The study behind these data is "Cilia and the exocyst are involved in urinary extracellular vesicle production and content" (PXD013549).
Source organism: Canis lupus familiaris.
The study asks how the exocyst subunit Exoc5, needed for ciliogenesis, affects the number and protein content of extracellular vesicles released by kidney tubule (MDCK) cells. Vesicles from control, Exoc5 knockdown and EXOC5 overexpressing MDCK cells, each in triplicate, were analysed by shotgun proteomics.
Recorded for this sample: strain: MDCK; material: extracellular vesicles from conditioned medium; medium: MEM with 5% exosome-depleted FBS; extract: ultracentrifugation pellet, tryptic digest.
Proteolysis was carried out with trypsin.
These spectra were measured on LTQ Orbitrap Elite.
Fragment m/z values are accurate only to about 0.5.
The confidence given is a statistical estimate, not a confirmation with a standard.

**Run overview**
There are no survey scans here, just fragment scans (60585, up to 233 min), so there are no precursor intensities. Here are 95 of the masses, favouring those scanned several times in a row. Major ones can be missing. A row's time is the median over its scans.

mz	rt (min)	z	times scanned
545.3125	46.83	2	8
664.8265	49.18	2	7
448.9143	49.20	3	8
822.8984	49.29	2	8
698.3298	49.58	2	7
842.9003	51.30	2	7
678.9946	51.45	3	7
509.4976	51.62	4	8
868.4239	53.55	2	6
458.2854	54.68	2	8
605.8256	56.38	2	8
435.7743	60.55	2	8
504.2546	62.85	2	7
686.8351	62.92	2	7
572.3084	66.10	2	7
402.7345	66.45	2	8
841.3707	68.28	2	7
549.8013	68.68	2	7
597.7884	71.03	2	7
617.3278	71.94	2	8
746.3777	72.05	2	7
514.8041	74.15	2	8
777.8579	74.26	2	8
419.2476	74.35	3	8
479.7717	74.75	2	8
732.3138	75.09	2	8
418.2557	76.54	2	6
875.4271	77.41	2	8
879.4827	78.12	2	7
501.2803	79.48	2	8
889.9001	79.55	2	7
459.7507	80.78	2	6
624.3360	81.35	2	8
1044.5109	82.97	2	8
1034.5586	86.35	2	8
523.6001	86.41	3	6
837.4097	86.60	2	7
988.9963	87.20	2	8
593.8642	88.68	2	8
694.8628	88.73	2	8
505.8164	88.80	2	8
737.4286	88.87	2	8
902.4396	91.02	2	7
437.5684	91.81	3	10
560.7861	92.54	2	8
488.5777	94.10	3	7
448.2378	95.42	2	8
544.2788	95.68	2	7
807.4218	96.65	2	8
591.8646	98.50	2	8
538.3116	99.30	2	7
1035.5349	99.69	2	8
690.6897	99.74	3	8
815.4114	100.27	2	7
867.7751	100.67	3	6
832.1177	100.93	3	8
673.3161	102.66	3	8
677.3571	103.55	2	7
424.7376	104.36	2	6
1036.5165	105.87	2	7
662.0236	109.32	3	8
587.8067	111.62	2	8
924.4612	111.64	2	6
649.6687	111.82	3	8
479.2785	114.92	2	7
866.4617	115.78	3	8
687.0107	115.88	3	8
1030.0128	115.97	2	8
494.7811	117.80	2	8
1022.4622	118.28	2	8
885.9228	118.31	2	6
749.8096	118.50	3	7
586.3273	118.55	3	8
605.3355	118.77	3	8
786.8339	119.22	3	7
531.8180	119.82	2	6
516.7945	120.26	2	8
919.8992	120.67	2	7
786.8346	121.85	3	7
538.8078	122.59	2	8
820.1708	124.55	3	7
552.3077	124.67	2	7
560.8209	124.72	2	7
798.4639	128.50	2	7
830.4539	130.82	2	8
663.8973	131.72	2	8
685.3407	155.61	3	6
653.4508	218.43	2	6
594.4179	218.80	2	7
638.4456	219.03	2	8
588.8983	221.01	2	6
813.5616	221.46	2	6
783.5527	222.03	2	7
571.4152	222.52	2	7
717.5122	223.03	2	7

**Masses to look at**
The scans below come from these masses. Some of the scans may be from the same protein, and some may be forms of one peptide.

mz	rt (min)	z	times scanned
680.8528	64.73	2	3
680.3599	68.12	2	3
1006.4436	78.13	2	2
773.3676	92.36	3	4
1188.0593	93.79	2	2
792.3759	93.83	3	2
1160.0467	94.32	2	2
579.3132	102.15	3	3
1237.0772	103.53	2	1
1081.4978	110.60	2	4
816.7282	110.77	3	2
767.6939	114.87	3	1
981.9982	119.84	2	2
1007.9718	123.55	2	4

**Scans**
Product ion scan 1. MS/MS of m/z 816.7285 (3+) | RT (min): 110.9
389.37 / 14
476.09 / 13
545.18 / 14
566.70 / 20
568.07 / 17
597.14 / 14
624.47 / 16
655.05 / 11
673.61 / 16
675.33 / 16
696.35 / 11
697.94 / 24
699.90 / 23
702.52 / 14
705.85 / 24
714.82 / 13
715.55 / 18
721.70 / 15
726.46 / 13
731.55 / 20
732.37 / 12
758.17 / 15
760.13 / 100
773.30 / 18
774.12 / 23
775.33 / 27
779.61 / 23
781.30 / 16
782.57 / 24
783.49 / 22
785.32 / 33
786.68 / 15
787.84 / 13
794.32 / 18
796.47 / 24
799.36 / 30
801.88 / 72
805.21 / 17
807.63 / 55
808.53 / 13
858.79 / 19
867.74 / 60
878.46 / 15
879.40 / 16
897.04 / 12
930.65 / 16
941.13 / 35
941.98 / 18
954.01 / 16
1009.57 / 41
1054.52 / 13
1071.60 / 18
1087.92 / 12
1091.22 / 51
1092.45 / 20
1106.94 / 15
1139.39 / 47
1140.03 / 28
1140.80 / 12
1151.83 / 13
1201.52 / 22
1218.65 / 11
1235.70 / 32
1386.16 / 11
Top candidate: (cam)-IPYHFPIEFPEEDNRTVC(cam)K
Match confidence: moderate
Source protein: Clusterin (CLU, P25473), if the peptide is right
Explained peaks:
* 624.47 = y10(2+)
* 673.61 = y16(3+)
* 697.94 = y11(2+)
* 714.82 = b11(2+) or b17(3+)
* 715.55 = b5
* 760.13 = y18(3+)
* 794.32 = b6-18
* 867.74 = y14(2+)
* 941.13 = y15(2+)
* 1009.57 = y16(2+)
* 1054.52 = b8
* 1071.60 = b17(2+)
* 1091.22 = y17(2+)
* 1139.39 = y18(2+)
* 1151.83 = b18(2+)
* 1201.52 = b9

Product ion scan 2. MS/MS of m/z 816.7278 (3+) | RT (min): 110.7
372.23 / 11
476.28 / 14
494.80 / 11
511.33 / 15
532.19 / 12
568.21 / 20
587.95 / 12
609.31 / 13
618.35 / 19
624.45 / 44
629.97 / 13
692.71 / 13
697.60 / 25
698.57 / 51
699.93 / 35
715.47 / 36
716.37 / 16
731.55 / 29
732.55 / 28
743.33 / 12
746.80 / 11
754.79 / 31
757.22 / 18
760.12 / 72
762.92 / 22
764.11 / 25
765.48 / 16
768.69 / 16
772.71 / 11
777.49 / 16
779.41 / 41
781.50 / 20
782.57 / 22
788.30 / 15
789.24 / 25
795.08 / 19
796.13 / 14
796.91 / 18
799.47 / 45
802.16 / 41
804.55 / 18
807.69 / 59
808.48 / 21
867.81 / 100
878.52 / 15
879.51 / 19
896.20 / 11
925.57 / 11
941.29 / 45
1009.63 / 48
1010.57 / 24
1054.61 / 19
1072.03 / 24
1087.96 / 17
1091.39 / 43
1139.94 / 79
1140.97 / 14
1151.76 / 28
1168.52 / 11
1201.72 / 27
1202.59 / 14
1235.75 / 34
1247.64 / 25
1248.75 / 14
Top candidate: (cam)-IPYHFPIEFPEEDNRTVC(cam)K
Match confidence: low
Source protein: Clusterin (CLU, P25473), if the peptide is right
Explained peaks:
* 511.33 = y8(2+)
* 568.21 = b4
* 624.45 = y10(2+)
* 715.47 = b5
* 716.37 = b5 isotope
* 760.12 = y18(3+)
* 777.49 = y6
* 867.81 = y14(2+)
* 925.57 = b7
* 941.29 = y15(2+)
* 1009.63 = y16(2+)
* 1054.61 = b8
* 1091.39 = y17(2+)
* 1139.94 = y18(2+)
* 1151.76 = b18(2+)
* 1201.72 = b9
* 1202.59 = b9 isotope
* 1247.64 = y10
* 1248.75 = y10 isotope

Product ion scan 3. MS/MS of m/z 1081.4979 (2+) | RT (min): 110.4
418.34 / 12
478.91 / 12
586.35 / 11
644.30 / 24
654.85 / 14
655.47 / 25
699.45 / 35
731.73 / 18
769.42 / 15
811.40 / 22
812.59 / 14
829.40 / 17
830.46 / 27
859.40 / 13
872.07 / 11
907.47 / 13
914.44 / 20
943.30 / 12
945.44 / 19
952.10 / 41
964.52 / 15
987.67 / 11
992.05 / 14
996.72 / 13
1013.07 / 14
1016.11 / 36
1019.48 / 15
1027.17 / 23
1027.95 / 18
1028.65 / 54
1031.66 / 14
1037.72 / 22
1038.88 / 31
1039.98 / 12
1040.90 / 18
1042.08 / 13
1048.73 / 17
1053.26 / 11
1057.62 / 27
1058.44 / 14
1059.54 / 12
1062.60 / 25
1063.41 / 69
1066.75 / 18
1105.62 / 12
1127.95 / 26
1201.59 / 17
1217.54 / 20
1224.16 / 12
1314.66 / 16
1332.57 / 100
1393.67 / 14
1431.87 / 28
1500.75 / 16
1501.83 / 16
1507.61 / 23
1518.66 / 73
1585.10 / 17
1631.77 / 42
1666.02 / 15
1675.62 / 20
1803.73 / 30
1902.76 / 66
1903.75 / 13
Top candidate: C(cam)QEILSVDC(cam)SSNNPAQVQL
Match confidence: very high
Source protein: Clusterin (CLU, P25473)
Explained peaks:
* 644.30 = b5
* 655.47 = y6
* 769.42 = y7
* 830.46 = b7
* 945.44 = b8
* 1057.62 = y10
* 1058.44 = y10 isotope
* 1217.54 = y11
* 1332.57 = y12
* 1393.67 = b12
* 1507.61 = b13
* 1518.66 = y14
* 1631.77 = y15
* 1675.62 = b15
* 1803.73 = b16
* 1902.76 = b17
* 1903.75 = b17 isotope

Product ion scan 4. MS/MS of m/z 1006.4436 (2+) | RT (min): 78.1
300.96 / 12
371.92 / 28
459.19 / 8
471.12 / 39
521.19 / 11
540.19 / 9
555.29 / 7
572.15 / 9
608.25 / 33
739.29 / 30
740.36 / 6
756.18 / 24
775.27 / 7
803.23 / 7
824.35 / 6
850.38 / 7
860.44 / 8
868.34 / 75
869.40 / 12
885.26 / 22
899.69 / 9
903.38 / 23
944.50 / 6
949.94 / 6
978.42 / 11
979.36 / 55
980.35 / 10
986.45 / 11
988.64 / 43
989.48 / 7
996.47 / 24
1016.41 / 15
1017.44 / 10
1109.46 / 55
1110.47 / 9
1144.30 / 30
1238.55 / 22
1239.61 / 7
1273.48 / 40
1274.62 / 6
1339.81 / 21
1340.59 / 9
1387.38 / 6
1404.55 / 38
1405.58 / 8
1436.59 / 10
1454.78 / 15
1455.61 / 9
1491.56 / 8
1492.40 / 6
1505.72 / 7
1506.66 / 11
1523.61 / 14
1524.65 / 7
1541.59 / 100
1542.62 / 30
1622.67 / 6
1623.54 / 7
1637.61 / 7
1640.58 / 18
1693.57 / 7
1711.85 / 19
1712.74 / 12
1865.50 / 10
Top candidate: GDQAVSDTELQEMSTEGSK
Match confidence: very high
Source protein: Clusterin (CLU, P25473)
Explained peaks:
* 300.96 = b3
* 471.12 = b5
* 521.19 = y5
* 540.19 = b6-18
* 555.29 = y10(2+)
* 608.25 = y6
* 739.29 = y7
* 740.36 = y7 isotope
* 756.18 = b8-18
* 850.38 = y8-18
* 868.34 = y8
* 869.40 = y8 isotope
* 885.26 = b9-18
* 903.38 = b9
* 978.42 = y9-18 or y18(2+)
* 979.36 = y9-17
* 980.35 = y9-17 isotope
* 996.47 = y9
* 1016.41 = b10
* 1017.44 = b10 isotope
* 1109.46 = y10
* 1110.47 = y10 isotope
* 1144.30 = b11
* 1238.55 = y11
* 1239.61 = y11 isotope
* 1273.48 = b12
* 1274.62 = b12 isotope
* 1387.38 = b13-17
* 1404.55 = b13
* 1405.58 = b13 isotope
* 1436.59 = y13-18
* 1454.78 = y13
* 1455.61 = y13 isotope
* 1491.56 = b14
* 1492.40 = b14 isotope
* 1523.61 = y14-18
* 1541.59 = y14
* 1542.62 = y14 isotope
* 1622.67 = y15-18
* 1623.54 = y15-17
* 1640.58 = y15
* 1711.85 = y16
* 1712.74 = y16 isotope

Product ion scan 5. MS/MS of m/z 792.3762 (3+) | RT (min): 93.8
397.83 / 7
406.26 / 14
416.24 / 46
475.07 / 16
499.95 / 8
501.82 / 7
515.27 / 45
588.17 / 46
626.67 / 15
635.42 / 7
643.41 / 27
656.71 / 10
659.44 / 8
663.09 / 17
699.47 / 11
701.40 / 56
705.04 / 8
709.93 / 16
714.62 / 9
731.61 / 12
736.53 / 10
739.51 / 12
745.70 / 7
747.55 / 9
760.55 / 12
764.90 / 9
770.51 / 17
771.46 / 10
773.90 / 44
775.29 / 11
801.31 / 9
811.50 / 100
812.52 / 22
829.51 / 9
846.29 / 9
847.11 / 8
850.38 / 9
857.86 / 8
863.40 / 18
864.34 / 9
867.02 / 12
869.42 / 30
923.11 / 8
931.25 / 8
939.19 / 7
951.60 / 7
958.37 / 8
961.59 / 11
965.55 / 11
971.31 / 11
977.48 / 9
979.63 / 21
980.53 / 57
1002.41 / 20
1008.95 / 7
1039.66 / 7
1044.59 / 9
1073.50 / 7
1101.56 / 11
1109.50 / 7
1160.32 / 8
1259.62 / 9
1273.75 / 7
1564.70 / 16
Top candidate: (cam)-C(cam)QEILSVDC(cam)SSNNPAQVQLR
Match confidence: moderate
Source protein: Clusterin (CLU, P25473), if the peptide is right
Explained peaks:
* 406.26 = y7(2+)
* 416.24 = y3
* 475.07 = b3
* 501.82 = b8(2+)
* 515.27 = y4
* 588.17 = b4
* 643.41 = y5
* 701.40 = b5
* 773.90 = b13-18(2+)
* 811.50 = y7
* 812.52 = y7 isotope
* 857.86 = b15-18(2+)
* 867.02 = b15(2+)
* 869.42 = b7-18
* 980.53 = b17(2+)
* 1002.41 = b8
* 1039.66 = y9
* 1044.59 = b18(2+)
* 1109.50 = y10-17
* 1564.70 = b13

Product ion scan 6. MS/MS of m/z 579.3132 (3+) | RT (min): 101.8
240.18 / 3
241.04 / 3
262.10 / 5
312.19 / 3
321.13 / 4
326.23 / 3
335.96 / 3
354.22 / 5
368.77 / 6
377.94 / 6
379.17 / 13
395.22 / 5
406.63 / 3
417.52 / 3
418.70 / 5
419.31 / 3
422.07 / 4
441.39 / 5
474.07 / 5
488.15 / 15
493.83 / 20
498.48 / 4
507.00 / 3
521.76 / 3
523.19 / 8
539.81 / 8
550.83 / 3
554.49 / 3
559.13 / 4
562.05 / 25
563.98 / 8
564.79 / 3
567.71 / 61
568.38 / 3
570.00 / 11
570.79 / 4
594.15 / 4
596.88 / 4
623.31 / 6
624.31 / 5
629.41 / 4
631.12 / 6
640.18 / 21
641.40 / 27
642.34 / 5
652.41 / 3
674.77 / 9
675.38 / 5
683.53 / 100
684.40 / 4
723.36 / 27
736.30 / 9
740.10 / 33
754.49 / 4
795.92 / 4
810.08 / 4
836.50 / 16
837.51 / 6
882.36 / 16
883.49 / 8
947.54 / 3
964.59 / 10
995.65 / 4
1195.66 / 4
Top candidate: QELSNSLQIAEKFTK
Match confidence: very high
Source protein: Clusterin (CLU, P25473)
Explained peaks:
* 240.18 = b2-18
* 241.04 = b2-17
* 395.22 = y3
* 418.70 = y7(2+)
* 493.83 = y13(3+)
* 523.19 = y4
* 640.18 = y11(2+)
* 641.40 = b6-18
* 652.41 = y5
* 674.77 = y12-18(2+) or y12-17(2+)
* 683.53 = y12(2+)
* 723.36 = y6
* 736.30 = b13-18(2+) or b13-17(2+)
* 740.10 = y13(2+)
* 836.50 = y7
* 837.51 = y7 isotope
* 882.36 = b8-18
* 883.49 = b8-18 isotope
* 964.59 = y8

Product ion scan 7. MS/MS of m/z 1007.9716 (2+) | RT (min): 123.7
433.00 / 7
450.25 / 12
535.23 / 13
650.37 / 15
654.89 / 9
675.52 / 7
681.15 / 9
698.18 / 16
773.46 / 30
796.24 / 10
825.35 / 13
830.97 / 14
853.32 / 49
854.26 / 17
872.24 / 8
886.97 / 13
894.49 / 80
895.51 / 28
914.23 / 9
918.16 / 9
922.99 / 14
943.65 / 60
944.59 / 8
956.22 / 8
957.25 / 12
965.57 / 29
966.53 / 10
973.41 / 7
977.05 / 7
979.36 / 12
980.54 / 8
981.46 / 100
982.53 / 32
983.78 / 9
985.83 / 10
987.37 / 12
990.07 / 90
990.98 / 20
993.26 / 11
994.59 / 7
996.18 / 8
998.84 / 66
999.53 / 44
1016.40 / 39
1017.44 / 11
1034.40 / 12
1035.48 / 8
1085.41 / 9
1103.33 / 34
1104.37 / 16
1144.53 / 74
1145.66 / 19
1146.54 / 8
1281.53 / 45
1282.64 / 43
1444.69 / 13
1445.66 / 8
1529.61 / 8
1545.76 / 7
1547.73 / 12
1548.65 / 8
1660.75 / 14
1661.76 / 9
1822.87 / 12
Top candidate: EPQDTYHYSPFSLFQR
Match confidence: very high
Source protein: Clusterin (CLU, P25473)
Explained peaks:
* 450.25 = y3
* 650.37 = y5
* 773.46 = y12(2+)
* 830.97 = y13(2+)
* 853.32 = b7-18
* 894.49 = y7
* 895.51 = y7 isotope
* 943.65 = y15(2+)
* 981.46 = y8
* 982.53 = y8 isotope
* 998.84 = precursor-18(2+)
* 1016.40 = b8-18
* 1017.44 = b8-18 isotope
* 1034.40 = b8
* 1035.48 = b8 isotope
* 1103.33 = b9-18
* 1144.53 = y9
* 1145.66 = y9 isotope
* 1281.53 = y10
* 1282.64 = y10 isotope
* 1444.69 = y11
* 1445.66 = y11 isotope
* 1545.76 = y12
* 1547.73 = b13-18
* 1660.75 = y13
* 1661.76 = y13 isotope

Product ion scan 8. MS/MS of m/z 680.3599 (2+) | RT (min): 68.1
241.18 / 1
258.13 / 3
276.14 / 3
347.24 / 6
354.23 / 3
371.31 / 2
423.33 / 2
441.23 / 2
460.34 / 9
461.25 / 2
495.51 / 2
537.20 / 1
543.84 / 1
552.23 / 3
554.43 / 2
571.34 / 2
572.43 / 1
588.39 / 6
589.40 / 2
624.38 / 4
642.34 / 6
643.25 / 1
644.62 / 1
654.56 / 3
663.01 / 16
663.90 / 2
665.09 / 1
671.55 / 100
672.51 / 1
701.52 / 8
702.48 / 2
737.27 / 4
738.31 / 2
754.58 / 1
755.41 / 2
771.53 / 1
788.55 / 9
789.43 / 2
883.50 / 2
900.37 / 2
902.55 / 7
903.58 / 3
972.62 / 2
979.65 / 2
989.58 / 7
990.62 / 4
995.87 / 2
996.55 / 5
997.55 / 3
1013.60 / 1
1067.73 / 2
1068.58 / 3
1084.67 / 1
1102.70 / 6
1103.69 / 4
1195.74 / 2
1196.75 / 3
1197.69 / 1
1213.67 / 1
Against scan 6, this peptide measures about 376.21 Da lighter. Shifted by that mass: scan 6's y5 to 276.14 (y2 here), y6 to 347.24 (y3 here), y7 to 460.34 (y4 here), y8 to 588.39 (y5 here).
Top candidate: QELSNSLQIAEK
Match confidence: very high
Source protein: Clusterin (CLU, P25473)
Explained peaks:
* 258.13 = b2
* 276.14 = y2
* 347.24 = y3
* 354.23 = b3-17
* 460.34 = y4
* 461.25 = y4 isotope
* 588.39 = y5
* 589.40 = y5 isotope
* 642.34 = b6-17
* 643.25 = b6-17 isotope
* 671.55 = precursor-18(2+)
* 701.52 = y6
* 702.48 = y6 isotope
* 788.55 = y7
* 789.43 = y7 isotope
* 883.50 = b8-17
* 902.55 = y8
* 903.58 = y8 isotope
* 989.58 = y9
* 990.62 = y9 isotope
* 996.55 = b9-17
* 997.55 = b9-17 isotope
* 1013.60 = b9
* 1102.70 = y10
* 1103.69 = y10 isotope
* 1195.74 = b11-18
* 1196.75 = b11-17
* 1197.69 = b11-17 isotope

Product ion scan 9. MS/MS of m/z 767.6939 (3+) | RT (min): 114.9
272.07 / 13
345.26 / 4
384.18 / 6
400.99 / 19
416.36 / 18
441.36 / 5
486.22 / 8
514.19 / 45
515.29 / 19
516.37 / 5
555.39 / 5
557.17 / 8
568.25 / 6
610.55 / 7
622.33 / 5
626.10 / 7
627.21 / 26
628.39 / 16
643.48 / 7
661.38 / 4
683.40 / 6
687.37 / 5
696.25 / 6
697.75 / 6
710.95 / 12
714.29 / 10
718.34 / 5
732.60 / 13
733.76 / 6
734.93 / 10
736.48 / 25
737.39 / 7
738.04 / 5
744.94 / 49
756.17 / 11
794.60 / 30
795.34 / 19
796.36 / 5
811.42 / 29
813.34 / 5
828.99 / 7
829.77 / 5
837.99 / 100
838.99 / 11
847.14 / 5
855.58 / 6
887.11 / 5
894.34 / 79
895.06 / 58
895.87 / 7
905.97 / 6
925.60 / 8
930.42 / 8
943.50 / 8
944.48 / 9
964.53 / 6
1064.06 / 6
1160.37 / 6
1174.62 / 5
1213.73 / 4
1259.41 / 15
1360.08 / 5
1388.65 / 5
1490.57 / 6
Top candidate: C(cam)Q(-nh3)EILSVDC(cam)SSNNPAQVQLR
Match confidence: moderate
Source protein: Clusterin (CLU, P25473), if the peptide is right
Explained peaks:
* 272.07 = b2
* 400.99 = b3
* 416.36 = y3
* 486.22 = a4
* 514.19 = b4
* 515.29 = y4
* 516.37 = y4 isotope
* 627.21 = b5
* 643.48 = y5
* 687.37 = y12(2+)
* 696.25 = b6-18
* 714.29 = b6
* 744.94 = y13(2+)
* 794.60 = y14(2+) or b14(2+)
* 795.34 = b7-18
* 811.42 = y7
* 813.34 = b7
* 828.99 = y15-18(2+)
* 837.99 = y15(2+)
* 894.34 = y16(2+) or b16(2+)
* 925.60 = y8
* 943.50 = b17(2+)
* 1064.06 = b19(2+)
* 1213.73 = y11
* 1490.57 = b13

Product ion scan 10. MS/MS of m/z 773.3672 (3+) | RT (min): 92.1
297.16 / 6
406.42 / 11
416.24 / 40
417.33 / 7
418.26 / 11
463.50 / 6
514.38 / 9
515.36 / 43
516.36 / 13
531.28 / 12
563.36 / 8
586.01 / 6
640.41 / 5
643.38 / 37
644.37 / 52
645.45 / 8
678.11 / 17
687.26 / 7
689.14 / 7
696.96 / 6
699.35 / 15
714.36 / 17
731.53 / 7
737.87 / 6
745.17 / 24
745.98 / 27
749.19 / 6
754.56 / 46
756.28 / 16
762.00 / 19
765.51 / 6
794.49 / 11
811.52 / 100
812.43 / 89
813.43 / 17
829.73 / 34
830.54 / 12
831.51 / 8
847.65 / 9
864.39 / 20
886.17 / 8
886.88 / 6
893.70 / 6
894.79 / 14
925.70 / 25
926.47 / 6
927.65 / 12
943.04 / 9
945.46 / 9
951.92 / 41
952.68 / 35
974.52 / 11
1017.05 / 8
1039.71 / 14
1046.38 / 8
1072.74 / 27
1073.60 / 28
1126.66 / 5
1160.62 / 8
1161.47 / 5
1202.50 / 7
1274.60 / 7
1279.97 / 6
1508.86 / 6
Relative to scan 3, this peptide measures about 156.10 Da heavier. Recurring here: that scan's b5 and b8. Shifted by that mass: that scan's y6 to 811.52 (y7 here), y7 to 925.70 (y8 here).
Top candidate: C(cam)QEILSVDC(cam)SSNNPAQVQLR
Match confidence: very high
Source protein: Clusterin (CLU, P25473)
Explained peaks:
* 406.42 = y7(2+)
* 416.24 = y3
* 417.33 = y3 isotope
* 418.26 = b3
* 463.50 = y8(2+)
* 515.36 = y4
* 516.36 = y4 isotope
* 531.28 = b4
* 640.41 = b11(2+)
* 643.38 = y5
* 644.37 = b5
* 645.45 = b5 isotope
* 687.26 = y12(2+)
* 714.36 = b6-17 or y6
* 731.53 = b6
* 745.17 = y13(2+)
* 754.56 = b13(2+)
* 794.49 = y14(2+) or y7-17
* 811.52 = y7
* 894.79 = y16(2+)
* 925.70 = y8
* 945.46 = b8
* 951.92 = b17(2+)
* 1039.71 = y9
* 1072.74 = b19(2+)
* 1126.66 = y10

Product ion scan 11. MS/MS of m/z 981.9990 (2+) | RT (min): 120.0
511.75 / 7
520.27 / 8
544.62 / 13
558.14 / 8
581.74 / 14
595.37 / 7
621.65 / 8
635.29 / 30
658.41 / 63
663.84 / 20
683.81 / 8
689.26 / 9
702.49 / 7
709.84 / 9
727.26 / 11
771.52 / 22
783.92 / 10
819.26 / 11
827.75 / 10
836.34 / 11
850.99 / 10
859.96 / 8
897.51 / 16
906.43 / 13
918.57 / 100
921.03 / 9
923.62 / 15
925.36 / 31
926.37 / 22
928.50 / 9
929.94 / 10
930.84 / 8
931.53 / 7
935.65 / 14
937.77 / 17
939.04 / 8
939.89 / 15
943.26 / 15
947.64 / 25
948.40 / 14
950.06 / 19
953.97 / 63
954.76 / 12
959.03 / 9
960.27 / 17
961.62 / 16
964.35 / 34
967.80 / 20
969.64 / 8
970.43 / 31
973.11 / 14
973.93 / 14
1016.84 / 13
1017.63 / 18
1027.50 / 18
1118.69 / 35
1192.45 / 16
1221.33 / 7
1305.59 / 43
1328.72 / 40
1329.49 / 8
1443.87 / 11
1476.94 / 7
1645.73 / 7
Top candidate: (cam)-LFDSDPITVM(ox)IPEAVSR
Match confidence: low
Lower-ranked matches: LFD(cam)SDPITVM(ox)IPEAVSR (very low)
Source protein: Clusterin (CLU, P25473), if the peptide is right
Explained peaks for the leading candidate:
* 520.27 = b4
* 635.29 = b5
* 658.41 = y6
* 771.52 = y7
* 918.57 = y8
* 928.50 = b8-18
* 973.11 = precursor-18(2+)
* 1017.63 = y9
* 1027.50 = b9-18
* 1118.69 = y10
* 1305.59 = b11
* 1328.72 = y12
* 1443.87 = y13
* 1645.73 = y15

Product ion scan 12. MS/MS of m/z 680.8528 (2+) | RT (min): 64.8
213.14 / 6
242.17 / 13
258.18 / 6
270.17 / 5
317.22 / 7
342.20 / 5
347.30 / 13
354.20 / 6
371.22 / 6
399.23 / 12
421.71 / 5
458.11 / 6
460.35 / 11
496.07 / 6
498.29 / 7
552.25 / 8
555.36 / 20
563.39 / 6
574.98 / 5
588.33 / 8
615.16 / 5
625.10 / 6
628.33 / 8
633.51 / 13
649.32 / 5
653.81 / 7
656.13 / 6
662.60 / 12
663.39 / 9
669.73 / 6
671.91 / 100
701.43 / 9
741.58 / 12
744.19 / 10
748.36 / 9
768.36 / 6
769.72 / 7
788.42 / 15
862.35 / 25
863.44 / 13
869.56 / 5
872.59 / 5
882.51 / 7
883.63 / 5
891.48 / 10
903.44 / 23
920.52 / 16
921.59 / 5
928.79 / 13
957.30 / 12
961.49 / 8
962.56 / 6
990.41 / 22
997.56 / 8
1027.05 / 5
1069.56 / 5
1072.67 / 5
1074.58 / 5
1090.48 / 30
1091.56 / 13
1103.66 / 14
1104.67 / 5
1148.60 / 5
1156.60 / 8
Compared with scan 8, the neutral mass is about 0.99 Da heavier. Recurring here: that scan's y3, y4, y5, y6 and y7.
Top candidate: QELSN(deam)SLQIAEK
Match confidence: very high
Source protein: Clusterin (CLU, P25473)
Explained peaks:
* 347.30 = y3
* 354.20 = b3-17
* 371.22 = b3
* 458.11 = b4
* 460.35 = y4
* 552.25 = y10(2+)
* 555.36 = b5-18
* 588.33 = y5
* 671.91 = precursor-18(2+)
* 701.43 = y6
* 788.42 = y7
* 903.44 = y8
* 990.41 = y9
* 997.56 = b9-17
* 1103.66 = y10
* 1104.67 = y10 isotope

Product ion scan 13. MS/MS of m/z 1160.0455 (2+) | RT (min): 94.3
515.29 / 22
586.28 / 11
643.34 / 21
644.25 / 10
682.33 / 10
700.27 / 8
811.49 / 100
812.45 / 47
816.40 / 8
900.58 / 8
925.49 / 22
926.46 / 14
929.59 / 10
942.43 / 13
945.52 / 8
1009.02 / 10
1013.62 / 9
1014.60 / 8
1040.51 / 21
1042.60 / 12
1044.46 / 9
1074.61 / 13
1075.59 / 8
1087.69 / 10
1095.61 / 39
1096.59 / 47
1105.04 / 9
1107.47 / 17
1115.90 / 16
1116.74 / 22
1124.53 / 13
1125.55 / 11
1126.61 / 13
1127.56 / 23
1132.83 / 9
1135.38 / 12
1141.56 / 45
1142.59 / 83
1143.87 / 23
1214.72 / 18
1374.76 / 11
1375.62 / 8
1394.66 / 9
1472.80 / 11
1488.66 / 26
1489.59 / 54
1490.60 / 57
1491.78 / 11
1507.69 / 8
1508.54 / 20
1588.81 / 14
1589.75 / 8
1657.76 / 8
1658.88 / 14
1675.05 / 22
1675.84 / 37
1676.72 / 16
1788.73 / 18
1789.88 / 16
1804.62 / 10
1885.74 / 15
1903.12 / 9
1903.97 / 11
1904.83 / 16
Relative to scan 10, the neutral mass is about 1.00 Da heavier. Recurring here: that scan's b5, b8, y4, y5, y7 and y8.
Top candidate: C(cam)QEILSVDC(cam)SSN(deam)NPAQVQLR
Match confidence: low
Lower-ranked matches: C(cam)QEILSVDC(cam)SSNN(deam)PAQVQLR (low)
Source protein: Clusterin (CLU, P25473)
Explained peaks for the leading candidate:
* 515.29 = y4
* 643.34 = y5
* 644.25 = b5
* 811.49 = y7
* 812.45 = y7 isotope
* 925.49 = y8
* 926.46 = y8 isotope
* 945.52 = b8
* 1040.51 = y9
* 1127.56 = y10
* 1214.72 = y11
* 1374.76 = y12
* 1375.62 = y12 isotope
* 1394.66 = b12
* 1489.59 = y13
* 1490.60 = b13-18
* 1491.78 = b13-18 isotope
* 1508.54 = b13
* 1588.81 = y14
* 1589.75 = y14 isotope
* 1657.76 = y15-18
* 1675.84 = y15
* 1788.73 = y16
* 1789.88 = y16 isotope
* 1804.62 = b16
* 1885.74 = b17-18

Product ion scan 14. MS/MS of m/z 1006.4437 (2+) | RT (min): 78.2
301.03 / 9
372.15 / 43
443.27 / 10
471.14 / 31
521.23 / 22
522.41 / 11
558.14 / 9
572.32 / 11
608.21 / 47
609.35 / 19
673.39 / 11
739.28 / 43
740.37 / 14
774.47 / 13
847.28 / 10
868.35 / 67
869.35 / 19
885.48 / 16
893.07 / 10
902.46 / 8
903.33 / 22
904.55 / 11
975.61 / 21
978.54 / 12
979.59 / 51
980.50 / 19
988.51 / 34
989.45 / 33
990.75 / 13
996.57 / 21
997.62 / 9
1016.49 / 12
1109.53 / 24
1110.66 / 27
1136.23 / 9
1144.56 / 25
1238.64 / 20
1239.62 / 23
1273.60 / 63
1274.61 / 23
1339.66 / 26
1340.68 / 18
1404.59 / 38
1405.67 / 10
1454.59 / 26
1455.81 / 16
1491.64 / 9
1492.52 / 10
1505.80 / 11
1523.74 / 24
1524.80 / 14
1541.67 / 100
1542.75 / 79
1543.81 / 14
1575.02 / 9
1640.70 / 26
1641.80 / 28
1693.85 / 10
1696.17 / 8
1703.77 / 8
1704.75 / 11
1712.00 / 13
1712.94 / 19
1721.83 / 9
The same precursor as scan 4 and at about the same time. Recurring here: that scan's y6, y7, y8, y10, y11, y13, y14 and y15.
Top candidate: GDQAVSDTELQEMSTEGSK
Match confidence: very high
Source protein: Clusterin (CLU, P25473)
Explained peaks:
* 301.03 = b3
* 372.15 = b4
* 443.27 = a5
* 471.14 = b5
* 521.23 = y5
* 558.14 = b6
* 608.21 = y6
* 609.35 = y6 isotope
* 673.39 = b7
* 739.28 = y7
* 740.37 = y7 isotope
* 868.35 = y8
* 869.35 = y8 isotope
* 903.33 = b9
* 1016.49 = b10
* 1109.53 = y10
* 1144.56 = b11
* 1238.64 = y11
* 1273.60 = b12
* 1274.61 = b12 isotope
* 1339.66 = y12
* 1340.68 = y12 isotope
* 1404.59 = b13
* 1405.67 = b13 isotope
* 1454.59 = y13
* 1491.64 = b14
* 1492.52 = b14 isotope
* 1541.67 = y14
* 1542.75 = y14 isotope
* 1640.70 = y15
* 1641.80 = y15 isotope
* 1703.77 = b16-18
* 1704.75 = b16-17
* 1721.83 = b16

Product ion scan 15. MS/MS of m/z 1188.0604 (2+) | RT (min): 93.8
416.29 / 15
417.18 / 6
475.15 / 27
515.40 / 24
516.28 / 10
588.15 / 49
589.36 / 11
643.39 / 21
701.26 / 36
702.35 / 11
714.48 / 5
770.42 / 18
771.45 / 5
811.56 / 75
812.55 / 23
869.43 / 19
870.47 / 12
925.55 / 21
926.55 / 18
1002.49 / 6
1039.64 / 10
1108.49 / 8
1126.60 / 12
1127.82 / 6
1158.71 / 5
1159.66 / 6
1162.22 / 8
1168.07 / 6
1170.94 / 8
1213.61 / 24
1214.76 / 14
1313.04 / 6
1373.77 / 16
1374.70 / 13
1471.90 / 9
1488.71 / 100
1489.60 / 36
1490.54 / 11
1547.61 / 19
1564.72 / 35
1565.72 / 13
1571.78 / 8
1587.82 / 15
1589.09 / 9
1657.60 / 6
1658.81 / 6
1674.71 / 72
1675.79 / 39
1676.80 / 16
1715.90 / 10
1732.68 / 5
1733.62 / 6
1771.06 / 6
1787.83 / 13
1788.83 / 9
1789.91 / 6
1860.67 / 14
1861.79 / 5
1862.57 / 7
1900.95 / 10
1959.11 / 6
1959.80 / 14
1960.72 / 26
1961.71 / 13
Against scan 10, this peptide measures about 57.03 Da heavier. Shared peaks include scan 10's y3, y4, y5, y7, y8, y9 and y10. Shifted by that mass: scan 10's b3 to 475.15, b4 to 588.15, b5 to 701.26, b8 to 1002.49.
Top candidate: (cam)-C(cam)QEILSVDC(cam)SSNNPAQVQLR
Match confidence: moderate
Source protein: Clusterin (CLU, P25473), if the peptide is right
Explained peaks:
* 416.29 = y3
* 475.15 = b3
* 515.40 = y4
* 516.28 = y4 isotope
* 588.15 = b4
* 643.39 = y5
* 701.26 = b5
* 702.35 = b5 isotope
* 714.48 = y6
* 770.42 = b6-18
* 811.56 = y7
* 812.55 = y7 isotope
* 869.43 = b7-18
* 925.55 = y8
* 1002.49 = b8
* 1039.64 = y9
* 1108.49 = y10-18
* 1126.60 = y10
* 1213.61 = y11
* 1214.76 = y11 isotope
* 1373.77 = y12
* 1374.70 = y12 isotope
* 1488.71 = y13
* 1489.60 = y13 isotope
* 1547.61 = b13-17
* 1564.72 = b13
* 1565.72 = b13 isotope
* 1587.82 = y14
* 1657.60 = y15-17
* 1674.71 = y15
* 1675.79 = y15 isotope
* 1732.68 = b15
* 1733.62 = b15 isotope
* 1787.83 = y16
* 1788.83 = y16 isotope
* 1860.67 = b16
* 1861.79 = b16 isotope
* 1900.95 = y17
* 1959.80 = b17

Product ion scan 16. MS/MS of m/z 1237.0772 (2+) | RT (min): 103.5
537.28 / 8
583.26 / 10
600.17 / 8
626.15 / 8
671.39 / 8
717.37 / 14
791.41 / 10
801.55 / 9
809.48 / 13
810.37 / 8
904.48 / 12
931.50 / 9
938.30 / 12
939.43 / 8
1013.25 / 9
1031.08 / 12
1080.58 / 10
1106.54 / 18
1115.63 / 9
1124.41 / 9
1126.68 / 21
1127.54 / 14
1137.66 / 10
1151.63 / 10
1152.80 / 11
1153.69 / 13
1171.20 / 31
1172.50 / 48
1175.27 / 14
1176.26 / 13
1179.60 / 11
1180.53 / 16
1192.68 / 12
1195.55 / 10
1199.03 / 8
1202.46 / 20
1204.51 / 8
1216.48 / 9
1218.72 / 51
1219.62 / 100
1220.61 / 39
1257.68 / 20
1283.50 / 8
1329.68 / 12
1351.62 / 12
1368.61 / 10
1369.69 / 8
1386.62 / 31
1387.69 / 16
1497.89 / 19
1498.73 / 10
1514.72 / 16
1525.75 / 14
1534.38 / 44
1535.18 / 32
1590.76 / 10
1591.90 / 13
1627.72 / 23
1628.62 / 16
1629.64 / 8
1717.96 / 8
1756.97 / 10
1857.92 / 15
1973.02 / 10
Top candidate: DQAVSDTELQEMSTEGSKYINK
Match confidence: very high
Source protein: Clusterin (CLU, P25473)
Explained peaks:
* 537.28 = y4
* 717.37 = b7
* 791.41 = y7-18
* 809.48 = y7
* 810.37 = y7 isotope
* 931.50 = a9
* 938.30 = y8
* 939.43 = y8 isotope
* 1115.63 = y20(2+)
* 1126.68 = y10
* 1127.54 = y10 isotope
* 1179.60 = y21(2+)
* 1216.48 = b11
* 1257.68 = y11
* 1329.68 = b12-18
* 1368.61 = y12-18
* 1386.62 = y12
* 1387.69 = y12 isotope
* 1514.72 = y13
* 1627.72 = y14
* 1628.62 = y14 isotope
* 1756.97 = y15
* 1857.92 = y16
* 1973.02 = y17

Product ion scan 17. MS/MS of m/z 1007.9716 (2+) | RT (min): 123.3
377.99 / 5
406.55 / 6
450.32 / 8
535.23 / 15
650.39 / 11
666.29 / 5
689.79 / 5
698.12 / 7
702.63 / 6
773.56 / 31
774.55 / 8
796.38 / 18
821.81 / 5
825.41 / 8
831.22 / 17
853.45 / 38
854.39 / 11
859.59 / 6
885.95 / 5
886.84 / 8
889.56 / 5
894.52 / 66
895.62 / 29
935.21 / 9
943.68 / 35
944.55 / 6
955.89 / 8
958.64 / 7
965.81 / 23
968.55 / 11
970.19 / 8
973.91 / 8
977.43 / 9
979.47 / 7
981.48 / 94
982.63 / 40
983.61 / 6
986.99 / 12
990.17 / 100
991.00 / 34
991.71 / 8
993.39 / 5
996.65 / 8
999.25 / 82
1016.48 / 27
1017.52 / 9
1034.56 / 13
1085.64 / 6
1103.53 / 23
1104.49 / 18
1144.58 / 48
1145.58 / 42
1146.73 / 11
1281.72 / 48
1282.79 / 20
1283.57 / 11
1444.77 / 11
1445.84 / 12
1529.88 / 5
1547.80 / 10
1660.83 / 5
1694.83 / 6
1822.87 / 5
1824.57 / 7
The same precursor as scan 7 and at about the same time. Shared peaks include that scan's y8, y9, y10, y11, y12(2+), y13, y13(2+) and y15(2+).
Top candidate: EPQDTYHYSPFSLFQR
Match confidence: very high
Source protein: Clusterin (CLU, P25473)
Explained peaks:
* 450.32 = y3
* 650.39 = y5
* 773.56 = y12(2+)
* 831.22 = y13(2+)
* 853.45 = b7-18
* 885.95 = y14-18(2+)
* 894.52 = y7
* 895.62 = y7 isotope
* 943.68 = y15(2+)
* 981.48 = y8
* 982.63 = y8 isotope
* 999.25 = precursor-18(2+)
* 1016.48 = b8-18
* 1017.52 = b8-18 isotope
* 1034.56 = b8
* 1103.53 = b9-18
* 1144.58 = y9
* 1145.58 = y9 isotope
* 1281.72 = y10
* 1282.79 = y10 isotope
* 1444.77 = y11
* 1547.80 = b13-18
* 1660.83 = y13
* 1694.83 = b14-18
* 1822.87 = b15-18

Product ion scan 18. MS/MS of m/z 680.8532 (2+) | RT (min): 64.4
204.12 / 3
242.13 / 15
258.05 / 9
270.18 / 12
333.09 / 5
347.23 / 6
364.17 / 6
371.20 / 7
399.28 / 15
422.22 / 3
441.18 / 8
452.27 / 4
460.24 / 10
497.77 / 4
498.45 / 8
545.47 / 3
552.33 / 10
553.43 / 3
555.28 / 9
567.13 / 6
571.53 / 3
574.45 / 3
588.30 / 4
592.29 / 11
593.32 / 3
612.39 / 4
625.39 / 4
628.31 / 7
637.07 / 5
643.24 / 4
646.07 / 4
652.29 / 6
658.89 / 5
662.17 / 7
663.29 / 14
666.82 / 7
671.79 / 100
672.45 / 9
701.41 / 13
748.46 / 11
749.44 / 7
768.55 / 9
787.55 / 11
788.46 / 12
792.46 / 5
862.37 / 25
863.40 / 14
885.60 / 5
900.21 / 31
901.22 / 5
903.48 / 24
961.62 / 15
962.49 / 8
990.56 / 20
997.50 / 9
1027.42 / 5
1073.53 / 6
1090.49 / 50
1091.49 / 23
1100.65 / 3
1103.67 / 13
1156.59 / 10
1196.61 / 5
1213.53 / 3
Same precursor as scan 12 and at about the same time. Recurring here: scan 12's y4, y5, y6, y7, y8, y9, y10 and y10(2+).
Top candidate: QELSN(deam)SLQIAEK
Match confidence: very high
Source protein: Clusterin (CLU, P25473)
Explained peaks:
* 258.05 = b2
* 347.23 = y3
* 371.20 = b3
* 441.18 = b4-17
* 452.27 = y8(2+)
* 460.24 = y4
* 552.33 = y10(2+)
* 555.28 = b5-18
* 588.30 = y5
* 643.24 = b6-17
* 671.79 = precursor-18(2+)
* 701.41 = y6
* 788.46 = y7
* 885.60 = y8-18
* 903.48 = y8
* 990.56 = y9
* 997.50 = b9-17
* 1103.67 = y10
* 1196.61 = b11-18

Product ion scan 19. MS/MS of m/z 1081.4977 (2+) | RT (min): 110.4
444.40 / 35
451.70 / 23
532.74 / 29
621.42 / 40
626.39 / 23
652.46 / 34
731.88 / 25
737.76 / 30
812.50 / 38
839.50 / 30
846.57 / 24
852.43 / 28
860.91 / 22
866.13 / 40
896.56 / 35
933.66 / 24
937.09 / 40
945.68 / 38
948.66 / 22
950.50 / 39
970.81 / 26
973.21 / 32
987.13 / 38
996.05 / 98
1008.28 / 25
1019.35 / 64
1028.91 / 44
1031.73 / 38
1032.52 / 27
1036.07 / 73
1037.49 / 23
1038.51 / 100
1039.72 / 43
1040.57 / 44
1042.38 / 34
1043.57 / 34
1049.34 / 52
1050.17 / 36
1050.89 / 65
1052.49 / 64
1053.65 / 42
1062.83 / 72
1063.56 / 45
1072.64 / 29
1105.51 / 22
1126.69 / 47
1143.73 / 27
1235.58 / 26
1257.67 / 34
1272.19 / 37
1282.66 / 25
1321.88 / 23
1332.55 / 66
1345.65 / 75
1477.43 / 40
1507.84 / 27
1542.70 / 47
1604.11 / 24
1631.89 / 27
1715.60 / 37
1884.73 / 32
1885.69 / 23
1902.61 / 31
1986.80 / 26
Same precursor as scan 3 and at about the same time. Recurring here: that scan's b8, b13, y12 and y15.
Top candidate: C(cam)QEILSVDC(cam)SSNNPAQVQL
Match confidence: moderate
Source protein: Clusterin (CLU, P25473), if the peptide is right
Explained peaks:
* 626.39 = b5-18
* 812.50 = b7-18
* 945.68 = b8
* 1072.64 = precursor-18(2+)
* 1105.51 = b9
* 1332.55 = y12
* 1507.84 = b13
* 1631.89 = y15

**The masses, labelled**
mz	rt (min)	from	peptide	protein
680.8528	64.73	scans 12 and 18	QELSN(deam)SLQIAEK	CLU
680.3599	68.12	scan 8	QELSNSLQIAEK	CLU
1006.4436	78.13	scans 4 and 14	GDQAVSDTELQEMSTEGSK	CLU
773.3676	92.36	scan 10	C(cam)QEILSVDC(cam)SSNNPAQVQLR	CLU
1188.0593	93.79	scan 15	(cam)-C(cam)QEILSVDC(cam)SSNNPAQVQLR (uncertain)	CLU, if the peptide is right
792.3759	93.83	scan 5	(cam)-C(cam)QEILSVDC(cam)SSNNPAQVQLR (uncertain)	CLU, if the peptide is right
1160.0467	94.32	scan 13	C(cam)QEILSVDC(cam)SSN(deam)NPAQVQLR (site uncertain)	CLU
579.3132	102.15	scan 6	QELSNSLQIAEKFTK	CLU
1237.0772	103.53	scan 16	DQAVSDTELQEMSTEGSKYINK	CLU
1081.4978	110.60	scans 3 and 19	C(cam)QEILSVDC(cam)SSNNPAQVQL	CLU
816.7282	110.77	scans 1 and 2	(cam)-IPYHFPIEFPEEDNRTVC(cam)K (uncertain)	CLU, if the peptide is right
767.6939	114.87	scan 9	C(cam)Q(-nh3)EILSVDC(cam)SSNNPAQVQLR (uncertain)	CLU, if the peptide is right
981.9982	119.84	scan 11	(cam)-LFDSDPITVM(ox)IPEAVSR (uncertain)	CLU, if the peptide is right
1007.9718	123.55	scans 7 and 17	EPQDTYHYSPFSLFQR	CLU

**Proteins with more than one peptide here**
- Scans 3, 4, 6, 7, 8, 10, 12, 13, 14, 16, 17 and 18: 7 peptides of Clusterin (CLU, P25473). These scans cover residues 22-44, 199-214 and 301-335 of its 445 residues. Scans 1, 2, 5, 9, 11, 15 and 19 may belong here too.